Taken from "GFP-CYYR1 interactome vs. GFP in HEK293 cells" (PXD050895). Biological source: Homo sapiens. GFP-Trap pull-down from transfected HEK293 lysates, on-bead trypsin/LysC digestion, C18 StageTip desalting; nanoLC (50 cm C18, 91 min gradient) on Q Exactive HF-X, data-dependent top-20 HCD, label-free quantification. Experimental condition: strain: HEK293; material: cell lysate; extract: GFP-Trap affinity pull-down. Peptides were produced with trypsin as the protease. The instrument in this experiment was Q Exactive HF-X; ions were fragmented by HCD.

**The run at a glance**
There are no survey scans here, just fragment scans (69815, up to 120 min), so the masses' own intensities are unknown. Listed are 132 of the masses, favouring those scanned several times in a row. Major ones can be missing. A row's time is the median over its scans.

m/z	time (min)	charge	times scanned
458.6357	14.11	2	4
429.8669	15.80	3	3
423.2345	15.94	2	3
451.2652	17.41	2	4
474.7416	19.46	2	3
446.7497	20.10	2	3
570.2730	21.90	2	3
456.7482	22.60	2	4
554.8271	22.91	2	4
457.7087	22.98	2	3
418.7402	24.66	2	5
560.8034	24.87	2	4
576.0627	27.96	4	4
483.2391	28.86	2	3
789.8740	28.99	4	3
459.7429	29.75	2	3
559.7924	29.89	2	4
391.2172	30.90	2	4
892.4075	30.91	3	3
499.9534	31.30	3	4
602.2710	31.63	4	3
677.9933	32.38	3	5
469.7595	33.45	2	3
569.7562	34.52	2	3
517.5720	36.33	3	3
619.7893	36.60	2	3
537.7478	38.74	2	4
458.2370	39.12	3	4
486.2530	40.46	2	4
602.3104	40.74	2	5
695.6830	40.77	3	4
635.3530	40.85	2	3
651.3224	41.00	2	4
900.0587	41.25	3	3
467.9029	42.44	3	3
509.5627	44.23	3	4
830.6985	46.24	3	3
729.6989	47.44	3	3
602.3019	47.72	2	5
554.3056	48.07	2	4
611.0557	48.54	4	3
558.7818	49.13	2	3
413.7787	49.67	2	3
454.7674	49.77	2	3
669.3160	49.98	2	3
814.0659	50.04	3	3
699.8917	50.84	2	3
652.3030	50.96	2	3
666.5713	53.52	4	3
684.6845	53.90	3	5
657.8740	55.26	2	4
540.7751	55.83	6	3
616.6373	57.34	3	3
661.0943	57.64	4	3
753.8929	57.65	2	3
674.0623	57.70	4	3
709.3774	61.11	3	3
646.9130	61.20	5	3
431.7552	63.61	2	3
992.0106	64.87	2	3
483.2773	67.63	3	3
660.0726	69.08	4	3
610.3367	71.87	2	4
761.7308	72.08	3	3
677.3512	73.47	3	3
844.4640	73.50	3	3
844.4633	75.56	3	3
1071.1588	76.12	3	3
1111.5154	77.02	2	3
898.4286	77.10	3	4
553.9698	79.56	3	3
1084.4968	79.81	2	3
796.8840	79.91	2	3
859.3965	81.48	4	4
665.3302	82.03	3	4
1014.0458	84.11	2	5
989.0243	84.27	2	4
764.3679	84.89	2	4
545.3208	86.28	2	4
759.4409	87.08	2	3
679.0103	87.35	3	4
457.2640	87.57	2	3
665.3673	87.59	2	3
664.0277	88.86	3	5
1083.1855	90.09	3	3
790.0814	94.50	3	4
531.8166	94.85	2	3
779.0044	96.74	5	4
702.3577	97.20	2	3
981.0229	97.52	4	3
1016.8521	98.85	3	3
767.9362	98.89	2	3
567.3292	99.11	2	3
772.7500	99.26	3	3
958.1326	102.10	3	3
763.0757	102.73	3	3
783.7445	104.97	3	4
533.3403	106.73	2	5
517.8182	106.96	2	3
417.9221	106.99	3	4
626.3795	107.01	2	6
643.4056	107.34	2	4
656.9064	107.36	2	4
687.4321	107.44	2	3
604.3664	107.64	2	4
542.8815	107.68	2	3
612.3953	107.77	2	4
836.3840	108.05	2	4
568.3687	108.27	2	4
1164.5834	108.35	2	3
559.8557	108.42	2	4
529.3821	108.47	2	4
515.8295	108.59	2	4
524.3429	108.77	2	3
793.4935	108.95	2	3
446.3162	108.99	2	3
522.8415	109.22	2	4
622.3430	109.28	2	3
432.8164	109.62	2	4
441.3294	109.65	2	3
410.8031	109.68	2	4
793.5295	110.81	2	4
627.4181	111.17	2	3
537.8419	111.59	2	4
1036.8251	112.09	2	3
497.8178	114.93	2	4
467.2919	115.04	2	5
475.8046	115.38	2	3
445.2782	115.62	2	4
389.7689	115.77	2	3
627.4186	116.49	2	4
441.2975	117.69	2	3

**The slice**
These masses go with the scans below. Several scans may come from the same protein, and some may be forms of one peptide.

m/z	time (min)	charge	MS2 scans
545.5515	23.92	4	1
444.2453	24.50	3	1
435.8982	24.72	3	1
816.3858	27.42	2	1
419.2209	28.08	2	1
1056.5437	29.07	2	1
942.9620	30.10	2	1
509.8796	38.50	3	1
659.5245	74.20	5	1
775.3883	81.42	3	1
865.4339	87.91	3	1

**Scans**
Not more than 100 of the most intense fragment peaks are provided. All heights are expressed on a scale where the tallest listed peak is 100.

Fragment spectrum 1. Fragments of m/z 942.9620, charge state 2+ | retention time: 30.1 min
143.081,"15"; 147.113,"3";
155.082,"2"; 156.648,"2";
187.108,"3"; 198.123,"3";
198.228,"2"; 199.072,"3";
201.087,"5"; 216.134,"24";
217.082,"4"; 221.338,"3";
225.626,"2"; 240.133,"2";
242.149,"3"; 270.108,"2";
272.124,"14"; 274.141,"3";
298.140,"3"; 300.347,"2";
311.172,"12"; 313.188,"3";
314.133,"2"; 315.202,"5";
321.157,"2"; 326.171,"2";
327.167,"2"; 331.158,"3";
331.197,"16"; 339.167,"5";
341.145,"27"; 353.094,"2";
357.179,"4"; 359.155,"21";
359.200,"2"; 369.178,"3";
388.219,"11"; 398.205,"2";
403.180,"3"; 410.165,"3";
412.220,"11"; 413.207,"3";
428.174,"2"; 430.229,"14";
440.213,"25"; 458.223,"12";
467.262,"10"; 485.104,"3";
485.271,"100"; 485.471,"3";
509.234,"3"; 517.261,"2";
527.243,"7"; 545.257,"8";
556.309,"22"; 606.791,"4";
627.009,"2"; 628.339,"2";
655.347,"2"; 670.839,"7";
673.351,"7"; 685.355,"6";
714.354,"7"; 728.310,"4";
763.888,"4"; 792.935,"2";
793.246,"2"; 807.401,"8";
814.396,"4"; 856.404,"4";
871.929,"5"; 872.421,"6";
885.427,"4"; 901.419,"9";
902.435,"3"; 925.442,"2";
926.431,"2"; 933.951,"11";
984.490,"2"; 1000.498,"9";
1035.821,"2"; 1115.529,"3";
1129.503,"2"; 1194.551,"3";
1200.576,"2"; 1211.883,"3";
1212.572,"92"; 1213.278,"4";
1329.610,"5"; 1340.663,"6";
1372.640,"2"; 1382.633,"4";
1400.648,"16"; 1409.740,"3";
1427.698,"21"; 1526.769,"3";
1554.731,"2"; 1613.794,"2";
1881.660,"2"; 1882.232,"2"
Annotated peaks:
147.113 y1 +K
331.197 y3 +PS
388.219 y4 +G
485.271 y5 +P
556.309 y6 +A
685.355 y7 +E
814.396 y8 +E
901.419 y9 +S
1000.498 y10 +V
1115.529 y11 +D
1212.572 y12 +P
606.791 y12++
1340.663 y13 +K
670.839 y13++
1427.698 y14 +S
714.354 y14++
1526.769 y15 +V
763.888 y15++
1613.794 y16 +S
807.401 y16++
871.929 y17++ +E
143.081 b2 +AA
272.124 b3 +E
359.155 b4 +S
458.223 b5 +V
545.257 b6 +S
673.351 b7 +K
885.427 b9 +PD
984.490 b10 +V
1200.576 b12 +SE
1329.610 b13 +E
1400.648 b14 +A
1554.731 b16 +PG
216.134 y2-H2O
313.188 y3-H2O
467.262 y5-H2O
1194.551 y12-H2O
341.145 b4-H2O
440.213 b5-H2O
527.243 b6-H2O
655.347 b7-H2O
1382.633 b14-H2O
430.229 a5
517.261 a6
933.951 precursor-H2O++
155.082 internal PG
187.108 internal SV
199.072 internal ES-H2O
201.087 internal AE
217.082 internal ES
274.141 internal SVS
298.140 internal EAP
315.202 internal VSK
339.167 internal PGPS
403.180 internal ESVS
Sequence: AAESVSKPDVSEEAPGPSK (firm, 99%)
From: Replication termination factor 2 (RTF2, Q9BY42)

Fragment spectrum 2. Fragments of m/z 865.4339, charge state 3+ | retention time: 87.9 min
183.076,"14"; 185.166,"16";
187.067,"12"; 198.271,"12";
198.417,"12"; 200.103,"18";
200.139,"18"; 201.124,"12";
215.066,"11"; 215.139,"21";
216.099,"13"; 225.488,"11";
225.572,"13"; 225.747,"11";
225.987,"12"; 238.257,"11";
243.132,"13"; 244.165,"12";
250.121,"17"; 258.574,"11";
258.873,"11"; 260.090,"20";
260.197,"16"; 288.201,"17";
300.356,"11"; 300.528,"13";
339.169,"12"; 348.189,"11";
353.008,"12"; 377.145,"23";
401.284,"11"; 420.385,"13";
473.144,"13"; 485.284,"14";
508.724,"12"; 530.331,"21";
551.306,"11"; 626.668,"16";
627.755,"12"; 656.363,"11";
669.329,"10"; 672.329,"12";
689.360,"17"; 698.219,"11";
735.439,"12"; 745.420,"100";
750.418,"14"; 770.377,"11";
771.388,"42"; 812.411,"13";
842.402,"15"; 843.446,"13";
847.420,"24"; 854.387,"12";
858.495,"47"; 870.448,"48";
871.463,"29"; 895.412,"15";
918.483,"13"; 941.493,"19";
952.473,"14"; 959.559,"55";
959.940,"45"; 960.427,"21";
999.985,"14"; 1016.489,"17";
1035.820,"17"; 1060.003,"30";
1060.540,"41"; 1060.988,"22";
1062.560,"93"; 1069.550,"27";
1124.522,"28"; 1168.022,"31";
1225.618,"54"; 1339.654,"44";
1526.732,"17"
Annotated peaks:
288.201 y2 +LR
401.284 y3 +I
530.331 y4 +E
745.420 y6 +SQ
858.495 y7 +L
959.559 y8 +T
1062.560 y9 +C
1225.618 y10 +Y
1339.654 y11 +N
771.388 b7
870.448 b8 +V
941.493 b9 +A
1069.550 b10 +Q
1060.540 y18-NH3++
959.940 b17-H2O++
960.427 b17-NH3++
200.103 internal AQ
201.124 internal LS
215.139 internal TL
216.099 internal SQ
243.132 internal EL
Sequence: VDKDAELVAQWNYCTLSQEILR (firm, 99%)
From: Replication termination factor 2 (RTF2, Q9BY42)

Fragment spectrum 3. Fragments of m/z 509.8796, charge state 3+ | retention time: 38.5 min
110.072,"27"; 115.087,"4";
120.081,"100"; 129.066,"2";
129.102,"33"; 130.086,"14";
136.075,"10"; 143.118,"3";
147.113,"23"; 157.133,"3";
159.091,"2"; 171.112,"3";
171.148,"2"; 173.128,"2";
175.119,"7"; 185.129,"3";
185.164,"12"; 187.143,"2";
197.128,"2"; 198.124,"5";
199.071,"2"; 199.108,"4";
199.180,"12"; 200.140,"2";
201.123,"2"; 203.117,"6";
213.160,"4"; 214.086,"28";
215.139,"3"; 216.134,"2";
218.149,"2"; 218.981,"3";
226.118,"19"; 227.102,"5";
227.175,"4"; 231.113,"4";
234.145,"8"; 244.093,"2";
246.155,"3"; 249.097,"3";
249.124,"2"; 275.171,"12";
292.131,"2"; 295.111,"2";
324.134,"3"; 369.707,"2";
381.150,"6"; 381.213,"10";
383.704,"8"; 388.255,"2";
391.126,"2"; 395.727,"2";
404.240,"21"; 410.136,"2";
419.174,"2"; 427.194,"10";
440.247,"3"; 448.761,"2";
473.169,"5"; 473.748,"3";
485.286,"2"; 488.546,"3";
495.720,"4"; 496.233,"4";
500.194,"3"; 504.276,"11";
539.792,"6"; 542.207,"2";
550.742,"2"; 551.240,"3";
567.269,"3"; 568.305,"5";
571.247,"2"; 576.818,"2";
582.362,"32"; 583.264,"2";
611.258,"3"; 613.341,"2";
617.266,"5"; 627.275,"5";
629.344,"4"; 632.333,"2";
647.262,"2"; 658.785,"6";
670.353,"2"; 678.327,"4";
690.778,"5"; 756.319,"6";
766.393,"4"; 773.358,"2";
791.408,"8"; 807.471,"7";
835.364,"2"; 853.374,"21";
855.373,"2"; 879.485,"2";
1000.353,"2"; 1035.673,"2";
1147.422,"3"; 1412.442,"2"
Annotated peaks:
147.113 y1 +K
234.145 y2 +S
381.213 y3 +F
496.233 y4 +D
627.275 y5 +M
756.319 y6 +E
853.374 y7 +P
427.194 y7++
495.720 y8++ +H
617.266 y10++ +DQ
690.778 y11++ +M[+15.9949]
295.111 b2 +FM[+15.9949]
410.136 b3 +D
1147.422 b9
129.102 y1-H2O
130.086 y1-NH3
216.134 y2-H2O
835.364 y7-H2O
550.742 y9-H2O++
551.240 y9-NH3++
658.785 y11-CH4SO++
231.113 b2-CH4SO
611.258 b5-CH4SO
488.546 precursor-CH4SO+++
381.150 internal DQH
391.126 internal M[+15.9949]DQ
473.169 internal PEMD
110.072 Imm-H
120.081 Imm-F
Sequence: FM[+15.9949]DQHPEMDFSK (firm, 99%)
From: Nuclear migration protein nudC (NUDC, Q9Y266)

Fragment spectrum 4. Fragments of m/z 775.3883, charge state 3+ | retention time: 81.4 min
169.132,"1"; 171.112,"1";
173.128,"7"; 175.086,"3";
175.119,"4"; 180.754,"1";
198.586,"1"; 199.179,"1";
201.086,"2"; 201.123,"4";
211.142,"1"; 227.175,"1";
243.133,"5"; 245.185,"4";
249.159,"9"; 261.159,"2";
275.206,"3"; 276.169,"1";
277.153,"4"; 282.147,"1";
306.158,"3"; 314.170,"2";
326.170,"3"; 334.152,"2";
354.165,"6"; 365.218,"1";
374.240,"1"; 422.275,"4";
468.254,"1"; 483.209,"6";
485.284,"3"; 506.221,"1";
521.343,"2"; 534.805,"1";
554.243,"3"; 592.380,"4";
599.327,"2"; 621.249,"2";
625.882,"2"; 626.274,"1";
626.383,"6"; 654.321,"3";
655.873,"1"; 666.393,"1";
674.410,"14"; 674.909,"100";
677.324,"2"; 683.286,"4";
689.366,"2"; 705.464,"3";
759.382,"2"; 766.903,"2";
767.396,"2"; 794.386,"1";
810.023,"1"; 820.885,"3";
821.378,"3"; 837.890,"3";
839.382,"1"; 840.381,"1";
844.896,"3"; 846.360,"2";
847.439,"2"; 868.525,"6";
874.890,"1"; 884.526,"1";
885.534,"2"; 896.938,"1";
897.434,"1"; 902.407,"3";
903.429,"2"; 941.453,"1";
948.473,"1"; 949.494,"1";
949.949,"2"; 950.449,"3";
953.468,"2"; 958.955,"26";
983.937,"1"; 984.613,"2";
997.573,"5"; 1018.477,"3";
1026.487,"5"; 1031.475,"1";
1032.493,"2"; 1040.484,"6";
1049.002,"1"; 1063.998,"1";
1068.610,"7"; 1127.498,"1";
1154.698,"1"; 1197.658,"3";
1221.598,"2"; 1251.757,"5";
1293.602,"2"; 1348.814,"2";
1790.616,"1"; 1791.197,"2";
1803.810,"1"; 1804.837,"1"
Annotated peaks:
245.185 y2 +IL
1197.658 y9
599.327 y9++
277.153 b2 +IY
506.221 b4 +ND
621.249 b5 +D
1127.498 b9
844.896 b13++
958.955 b15++ +LD
1040.484 b16++ +Y
227.175 y2-H2O
846.360 b7-NH3
949.949 b15-H2O++
1031.475 b16-H2O++
249.159 a2
950.449 b15-H2O++ iso1
Sequence: IYNDDKNTYIRYELDYIL (good, 90%)
From: Splicing factor 3B subunit 1 (SF3B1, O75533)

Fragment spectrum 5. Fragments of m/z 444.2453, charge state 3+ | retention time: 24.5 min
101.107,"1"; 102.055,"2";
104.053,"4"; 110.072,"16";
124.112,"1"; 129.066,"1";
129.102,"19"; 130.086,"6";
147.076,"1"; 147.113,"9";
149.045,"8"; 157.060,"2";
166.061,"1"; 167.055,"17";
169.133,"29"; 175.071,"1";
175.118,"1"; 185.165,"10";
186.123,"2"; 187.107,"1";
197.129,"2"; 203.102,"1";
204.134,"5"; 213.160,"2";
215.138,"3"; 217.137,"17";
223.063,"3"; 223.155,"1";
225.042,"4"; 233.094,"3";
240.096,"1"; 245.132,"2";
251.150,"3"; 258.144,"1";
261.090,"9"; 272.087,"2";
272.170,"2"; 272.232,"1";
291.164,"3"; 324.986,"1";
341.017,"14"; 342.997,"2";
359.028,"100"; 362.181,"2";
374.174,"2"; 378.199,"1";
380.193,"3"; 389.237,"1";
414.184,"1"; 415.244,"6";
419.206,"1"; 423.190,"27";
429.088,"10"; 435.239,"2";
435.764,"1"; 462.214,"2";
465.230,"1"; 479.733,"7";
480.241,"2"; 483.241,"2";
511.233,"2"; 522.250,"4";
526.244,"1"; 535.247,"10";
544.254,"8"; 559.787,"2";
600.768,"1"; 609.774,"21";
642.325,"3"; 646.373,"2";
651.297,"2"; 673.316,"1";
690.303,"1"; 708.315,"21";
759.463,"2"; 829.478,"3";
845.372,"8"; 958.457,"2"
Annotated peaks:
147.113 y1 +K
829.478 y7
415.244 y7++
559.787 y10++ +SSD
213.160 b2 +LV
129.102 y1-H2O
130.086 y1-NH3
185.165 a2
101.107 Imm-K
102.055 Imm-E
Sequence: LVSSDPEINTKK (good, 90%)
From: Nuclear migration protein nudC (NUDC, Q9Y266)
Further peaks fit a co-eluting peptide: LMELHGEGSSSGK (3+, m/z 444.55): y2 204.134, b2 245.132, y3 291.164, b3 374.174, y4 378.199, y5 465.230, y6 522.250, y7 651.297, y8 708.315, y9 845.372, y10 958.457

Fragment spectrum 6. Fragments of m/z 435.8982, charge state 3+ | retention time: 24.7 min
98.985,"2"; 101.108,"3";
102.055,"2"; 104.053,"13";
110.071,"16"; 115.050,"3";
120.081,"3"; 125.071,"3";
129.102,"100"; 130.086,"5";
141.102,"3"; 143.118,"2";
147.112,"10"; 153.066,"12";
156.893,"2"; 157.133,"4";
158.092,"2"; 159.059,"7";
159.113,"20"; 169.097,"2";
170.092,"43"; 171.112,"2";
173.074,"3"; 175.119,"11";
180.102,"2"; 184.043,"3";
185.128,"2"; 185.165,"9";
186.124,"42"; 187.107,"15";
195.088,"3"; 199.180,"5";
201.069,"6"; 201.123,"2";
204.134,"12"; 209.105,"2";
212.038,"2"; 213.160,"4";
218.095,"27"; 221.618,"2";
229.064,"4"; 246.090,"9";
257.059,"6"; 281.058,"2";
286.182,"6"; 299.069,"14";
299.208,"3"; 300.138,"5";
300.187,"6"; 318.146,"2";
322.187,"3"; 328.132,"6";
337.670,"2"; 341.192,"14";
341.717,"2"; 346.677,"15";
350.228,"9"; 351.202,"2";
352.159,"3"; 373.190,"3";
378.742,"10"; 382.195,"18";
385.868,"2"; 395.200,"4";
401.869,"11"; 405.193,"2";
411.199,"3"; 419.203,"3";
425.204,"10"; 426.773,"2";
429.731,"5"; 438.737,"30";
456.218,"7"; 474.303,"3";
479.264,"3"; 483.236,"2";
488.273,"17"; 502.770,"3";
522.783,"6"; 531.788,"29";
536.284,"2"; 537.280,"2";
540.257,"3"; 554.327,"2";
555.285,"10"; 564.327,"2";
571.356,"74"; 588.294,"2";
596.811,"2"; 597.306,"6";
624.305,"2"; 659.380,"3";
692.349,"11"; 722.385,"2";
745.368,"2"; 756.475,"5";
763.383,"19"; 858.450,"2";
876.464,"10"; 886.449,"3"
Annotated peaks:
147.112 y1 +K
204.134 y2 +G
341.192 y3 +H
456.218 y4 +D
555.285 y5 +V
692.349 y6 +H
346.677 y6++
763.383 y7 +A
382.195 y7++
876.464 y8 +L
438.737 y8++
488.273 y9++ +V
129.102 y1-H2O
130.086 y1-NH3
186.124 y2-H2O
187.107 y2-NH3
537.280 y5-H2O
337.670 y6-H2O++
745.368 y7-H2O
373.190 y7-H2O++
858.450 y8-H2O
429.731 y8-H2O++
479.264 y9-H2O++
597.306 b6-NH3
322.187 internal LAH
352.159 internal HVD
101.108 Imm-K
110.071 Imm-H
Sequence: NICVLAHVDHGK (good, 90%)
From: Elongation factor-like GTPase 1 (EFL1, Q7Z2Z2)

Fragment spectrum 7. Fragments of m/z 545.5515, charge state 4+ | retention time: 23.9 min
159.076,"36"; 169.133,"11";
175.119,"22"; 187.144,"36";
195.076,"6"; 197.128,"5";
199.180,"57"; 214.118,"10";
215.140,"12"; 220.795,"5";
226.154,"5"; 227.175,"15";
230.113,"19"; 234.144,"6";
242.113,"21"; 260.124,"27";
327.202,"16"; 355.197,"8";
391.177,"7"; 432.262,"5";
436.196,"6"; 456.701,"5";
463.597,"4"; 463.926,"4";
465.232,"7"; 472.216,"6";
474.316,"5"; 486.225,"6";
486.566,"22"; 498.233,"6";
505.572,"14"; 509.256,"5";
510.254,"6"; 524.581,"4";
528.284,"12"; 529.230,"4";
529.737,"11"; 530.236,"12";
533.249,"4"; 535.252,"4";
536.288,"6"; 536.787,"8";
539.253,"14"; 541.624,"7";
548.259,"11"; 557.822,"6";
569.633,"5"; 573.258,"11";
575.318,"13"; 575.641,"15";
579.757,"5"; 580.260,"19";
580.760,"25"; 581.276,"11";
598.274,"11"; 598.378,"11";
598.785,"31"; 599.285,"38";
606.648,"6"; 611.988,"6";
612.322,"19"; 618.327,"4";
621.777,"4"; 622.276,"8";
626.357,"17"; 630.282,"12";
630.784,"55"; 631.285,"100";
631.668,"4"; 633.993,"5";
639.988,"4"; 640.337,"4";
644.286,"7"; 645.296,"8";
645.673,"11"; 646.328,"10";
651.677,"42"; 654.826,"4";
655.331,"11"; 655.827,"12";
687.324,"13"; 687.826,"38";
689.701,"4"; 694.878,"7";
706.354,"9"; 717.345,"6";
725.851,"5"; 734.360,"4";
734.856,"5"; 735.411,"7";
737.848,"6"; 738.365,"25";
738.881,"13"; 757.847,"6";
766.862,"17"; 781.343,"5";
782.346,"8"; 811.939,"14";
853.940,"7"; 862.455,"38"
Annotated peaks:
175.119 y1 +R
432.262 y3 +TR
557.822 y9++
626.357 y10++ +H
694.878 y11++ +H
463.597 y11+++
811.939 y13++ +FS
541.624 y13+++
862.455 y14++ +T
575.318 y14+++
651.677 y16+++ +TQ
227.175 b2 +LI
853.940 y14-NH3++
199.180 a2
Sequence: LITQTFSHHNQLAQKTRR (good, 90%)
From: Nuclear migration protein nudC (NUDC, Q9Y266)

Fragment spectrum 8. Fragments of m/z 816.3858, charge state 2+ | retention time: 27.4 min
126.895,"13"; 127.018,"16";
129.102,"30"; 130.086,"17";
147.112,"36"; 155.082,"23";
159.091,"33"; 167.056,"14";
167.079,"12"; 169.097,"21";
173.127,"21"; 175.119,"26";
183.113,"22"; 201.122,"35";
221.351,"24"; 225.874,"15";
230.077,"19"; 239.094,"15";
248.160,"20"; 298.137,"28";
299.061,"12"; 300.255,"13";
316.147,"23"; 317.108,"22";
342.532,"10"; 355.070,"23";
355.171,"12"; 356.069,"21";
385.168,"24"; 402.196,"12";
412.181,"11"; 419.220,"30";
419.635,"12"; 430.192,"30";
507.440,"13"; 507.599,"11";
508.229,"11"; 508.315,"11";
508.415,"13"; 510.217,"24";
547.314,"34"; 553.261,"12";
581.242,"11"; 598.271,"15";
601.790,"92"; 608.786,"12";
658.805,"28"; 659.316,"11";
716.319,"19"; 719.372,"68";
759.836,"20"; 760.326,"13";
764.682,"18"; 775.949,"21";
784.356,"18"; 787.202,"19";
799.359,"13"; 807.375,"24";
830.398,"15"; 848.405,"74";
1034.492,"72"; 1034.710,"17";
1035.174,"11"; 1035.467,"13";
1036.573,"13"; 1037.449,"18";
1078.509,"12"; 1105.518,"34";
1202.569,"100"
Annotated peaks:
147.112 y1 +K
248.160 y2 +T
419.220 y4 +GN
547.314 y5 +K
719.372 y7 +GD
848.405 y8 +E
1034.492 y9 +W
1105.518 y10 +A
553.261 y10++
1202.569 y11 +P
601.790 y11++
658.805 y12++ +N
716.319 y13++ +D
759.836 y14++ +S
201.122 b2 +LS
316.147 b3 +D
430.192 b4 +N
598.271 b6 +PA
784.356 b7 +W
129.102 y1-H2O
130.086 y1-NH3
402.196 y4-NH3
830.398 y8-H2O
183.113 b2-H2O
298.137 b3-H2O
412.181 b4-H2O
510.217 b5-NH3
581.242 b6-NH3
173.127 a2
807.375 precursor-H2O++
169.097 internal PA
230.077 internal DN
317.108 internal SDN
355.171 internal PAW
159.091 Imm-W
Sequence: LSDNPAWEGDKGNTK (firm, 99%)
From: Replication termination factor 2 (RTF2, Q9BY42)

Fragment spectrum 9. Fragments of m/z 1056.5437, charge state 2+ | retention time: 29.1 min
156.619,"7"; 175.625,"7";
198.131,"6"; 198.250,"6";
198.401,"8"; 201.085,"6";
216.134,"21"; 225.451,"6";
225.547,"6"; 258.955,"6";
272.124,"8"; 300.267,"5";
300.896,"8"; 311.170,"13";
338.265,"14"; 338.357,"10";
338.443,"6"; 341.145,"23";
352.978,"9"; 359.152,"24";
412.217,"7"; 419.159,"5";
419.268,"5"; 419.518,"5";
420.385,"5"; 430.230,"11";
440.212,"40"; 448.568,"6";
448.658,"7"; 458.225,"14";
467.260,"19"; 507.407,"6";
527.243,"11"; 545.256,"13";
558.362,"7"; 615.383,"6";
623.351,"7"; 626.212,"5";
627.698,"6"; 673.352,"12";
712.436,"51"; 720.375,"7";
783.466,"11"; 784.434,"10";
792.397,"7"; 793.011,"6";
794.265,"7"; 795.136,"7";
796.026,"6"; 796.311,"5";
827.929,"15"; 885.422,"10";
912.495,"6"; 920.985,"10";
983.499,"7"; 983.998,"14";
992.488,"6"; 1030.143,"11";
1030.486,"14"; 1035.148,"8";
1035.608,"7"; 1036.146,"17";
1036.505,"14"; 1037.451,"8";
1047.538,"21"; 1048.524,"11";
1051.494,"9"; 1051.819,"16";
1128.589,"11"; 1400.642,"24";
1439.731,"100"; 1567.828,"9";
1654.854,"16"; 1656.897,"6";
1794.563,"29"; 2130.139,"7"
Compared with scan 1, the neutral mass is about 227.16 Da heavier. Shared peaks include that scan's b3, b4, b5, b6, b7, b9 and b14. Moved by the same mass: that scan's y3 to 558.362 (y5 here), y4 to 615.383 (y6 here), y5 to 712.436 (y7 here), y6 to 783.466 (y8 here), y9 to 1128.589 (y11 here).
Annotated peaks:
558.362 y5
615.383 y6 +G
712.436 y7 +P
783.466 y8 +A
1128.589 y11 +SEE
1439.731 y14 +PDV
720.375 y14++
1567.828 y15 +K
784.434 y15++
1654.854 y16 +S
827.929 y16++
920.985 y18++ +SV
272.124 b3 +AAE
359.152 b4 +S
458.225 b5 +V
545.256 b6 +S
673.352 b7 +K
885.422 b9 +PD
1400.642 b14
983.499 b20++
341.145 b4-H2O
440.212 b5-H2O
527.243 b6-H2O
430.230 a5
1047.538 precursor-H2O++
201.085 internal AE
216.134 internal SK
467.260 internal PGPSK
983.998 b20++ iso1
Sequence: AAESVSKPDVSEEAPGPSKVK (firm, 99%)
From: Replication termination factor 2 (RTF2, Q9BY42)

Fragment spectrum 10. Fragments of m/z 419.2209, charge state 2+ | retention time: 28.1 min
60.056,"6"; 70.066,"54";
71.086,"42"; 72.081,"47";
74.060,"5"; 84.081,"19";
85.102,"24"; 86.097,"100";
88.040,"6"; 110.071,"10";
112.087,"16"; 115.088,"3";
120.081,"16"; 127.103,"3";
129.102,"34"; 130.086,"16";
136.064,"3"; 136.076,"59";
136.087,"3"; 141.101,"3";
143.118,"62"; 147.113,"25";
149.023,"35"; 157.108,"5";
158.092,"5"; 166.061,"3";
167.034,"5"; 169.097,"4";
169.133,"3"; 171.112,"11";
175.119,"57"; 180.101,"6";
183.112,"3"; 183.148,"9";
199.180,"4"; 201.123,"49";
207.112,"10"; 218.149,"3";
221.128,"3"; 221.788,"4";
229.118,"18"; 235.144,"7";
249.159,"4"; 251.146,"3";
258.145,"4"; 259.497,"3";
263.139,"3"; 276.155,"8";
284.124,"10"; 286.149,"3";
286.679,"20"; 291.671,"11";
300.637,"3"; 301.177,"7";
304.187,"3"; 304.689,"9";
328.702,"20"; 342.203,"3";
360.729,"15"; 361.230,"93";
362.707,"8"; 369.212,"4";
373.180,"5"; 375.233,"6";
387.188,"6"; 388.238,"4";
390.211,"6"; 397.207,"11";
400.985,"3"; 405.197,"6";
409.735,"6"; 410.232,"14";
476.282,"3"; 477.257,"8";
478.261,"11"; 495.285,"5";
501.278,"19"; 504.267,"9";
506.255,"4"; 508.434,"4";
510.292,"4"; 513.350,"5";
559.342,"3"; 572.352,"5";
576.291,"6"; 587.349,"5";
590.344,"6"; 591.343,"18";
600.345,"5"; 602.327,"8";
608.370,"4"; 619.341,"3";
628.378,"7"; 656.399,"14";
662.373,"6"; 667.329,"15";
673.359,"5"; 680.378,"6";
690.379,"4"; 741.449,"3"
Annotated peaks:
147.113 y1 +K
276.155 y2 +E
405.197 y3 +E
504.267 y4 +V
667.329 y5 +Y
171.112 b2 +GL
129.102 y1-H2O
130.086 y1-NH3
258.145 y2-H2O
387.188 y3-H2O
143.118 a2
72.081 Imm-V
84.081 Imm-K-NH3
86.097 Imm-L/I
136.076 Imm-Y
Sequence: GLYVEEK (firm, 98%)
From: Elongation factor-like GTPase 1 (EFL1, Q7Z2Z2)

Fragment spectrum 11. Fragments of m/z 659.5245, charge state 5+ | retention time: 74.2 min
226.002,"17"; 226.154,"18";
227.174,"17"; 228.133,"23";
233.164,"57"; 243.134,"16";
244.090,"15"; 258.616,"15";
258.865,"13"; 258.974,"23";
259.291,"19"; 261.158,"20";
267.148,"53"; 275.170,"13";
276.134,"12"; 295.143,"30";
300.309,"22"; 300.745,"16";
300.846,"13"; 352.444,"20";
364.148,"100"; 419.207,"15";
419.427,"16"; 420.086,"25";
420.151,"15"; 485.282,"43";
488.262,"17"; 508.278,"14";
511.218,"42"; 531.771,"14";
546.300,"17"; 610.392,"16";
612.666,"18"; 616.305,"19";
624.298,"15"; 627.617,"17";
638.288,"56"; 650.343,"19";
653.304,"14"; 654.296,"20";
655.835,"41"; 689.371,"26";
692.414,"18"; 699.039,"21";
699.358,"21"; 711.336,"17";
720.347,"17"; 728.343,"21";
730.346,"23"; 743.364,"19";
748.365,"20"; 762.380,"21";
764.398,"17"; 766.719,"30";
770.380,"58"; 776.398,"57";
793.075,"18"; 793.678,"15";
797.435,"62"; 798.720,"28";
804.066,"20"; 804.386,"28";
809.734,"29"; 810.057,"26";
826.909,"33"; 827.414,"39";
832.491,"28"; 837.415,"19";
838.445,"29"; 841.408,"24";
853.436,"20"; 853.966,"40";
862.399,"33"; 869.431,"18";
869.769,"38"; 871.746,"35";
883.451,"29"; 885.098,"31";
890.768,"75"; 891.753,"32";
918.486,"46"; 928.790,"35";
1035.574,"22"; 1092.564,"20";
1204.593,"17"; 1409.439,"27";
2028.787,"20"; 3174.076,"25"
Annotated peaks:
275.170 y2 +QK
838.445 y7
488.262 y8++ +H
531.771 y9++ +S
655.835 y11++ +TF
770.380 y13++ +TQ
826.909 y14++ +I
883.451 y15++ +L
766.719 y20+++
809.734 y21+++ +E
871.746 y23+++ +GE
890.768 y24+++ +G
616.305 y27^5 +FFI
364.148 b3 +TDF
511.218 b4 +F
624.298 b5 +I
711.336 y12-NH3++
228.133 internal IGG
244.090 internal GGE
827.414 y14++ iso1
Sequence: TDFFIGGEEGM[+15.9949]AEKLITQTFSHHNQLAQK (good, 90%)
From: Nuclear migration protein nudC (NUDC, Q9Y266)

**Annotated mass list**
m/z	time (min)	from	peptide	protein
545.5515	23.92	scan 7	LITQTFSHHNQLAQKTRR	NUDC
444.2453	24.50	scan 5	LVSSDPEINTKK	NUDC
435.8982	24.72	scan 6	NICVLAHVDHGK	EFL1
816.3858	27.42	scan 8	LSDNPAWEGDKGNTK	RTF2
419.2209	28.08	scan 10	GLYVEEK	EFL1
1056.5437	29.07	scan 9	AAESVSKPDVSEEAPGPSKVK	RTF2
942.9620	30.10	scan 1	AAESVSKPDVSEEAPGPSK	RTF2
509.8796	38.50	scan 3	FM[+15.9949]DQHPEMDFSK	NUDC
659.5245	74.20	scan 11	TDFFIGGEEGM[+15.9949]AEKLITQTFSHHNQLAQK	NUDC
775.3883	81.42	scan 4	IYNDDKNTYIRYELDYIL	SF3B1
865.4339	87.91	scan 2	VDKDAELVAQWNYCTLSQEILR	RTF2

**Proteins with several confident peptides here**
- Scans 1, 2, 8 and 9: 4 peptides of Replication termination factor 2 (RTF2, Q9BY42). These scans cover residues 24-45, 93-107 and 204-224 of its 306 residues.
- Scans 3, 5, 7 and 11: 4 peptides of Nuclear migration protein nudC (NUDC, Q9Y266). These scans cover residues 40-71, 257-268 and 316-327 of its 331 residues.
- Scans 6 and 10: 2 peptides of Elongation factor-like GTPase 1 (EFL1, Q7Z2Z2). These scans cover residues 21-32 and 1099-1105 of its 1120 residues.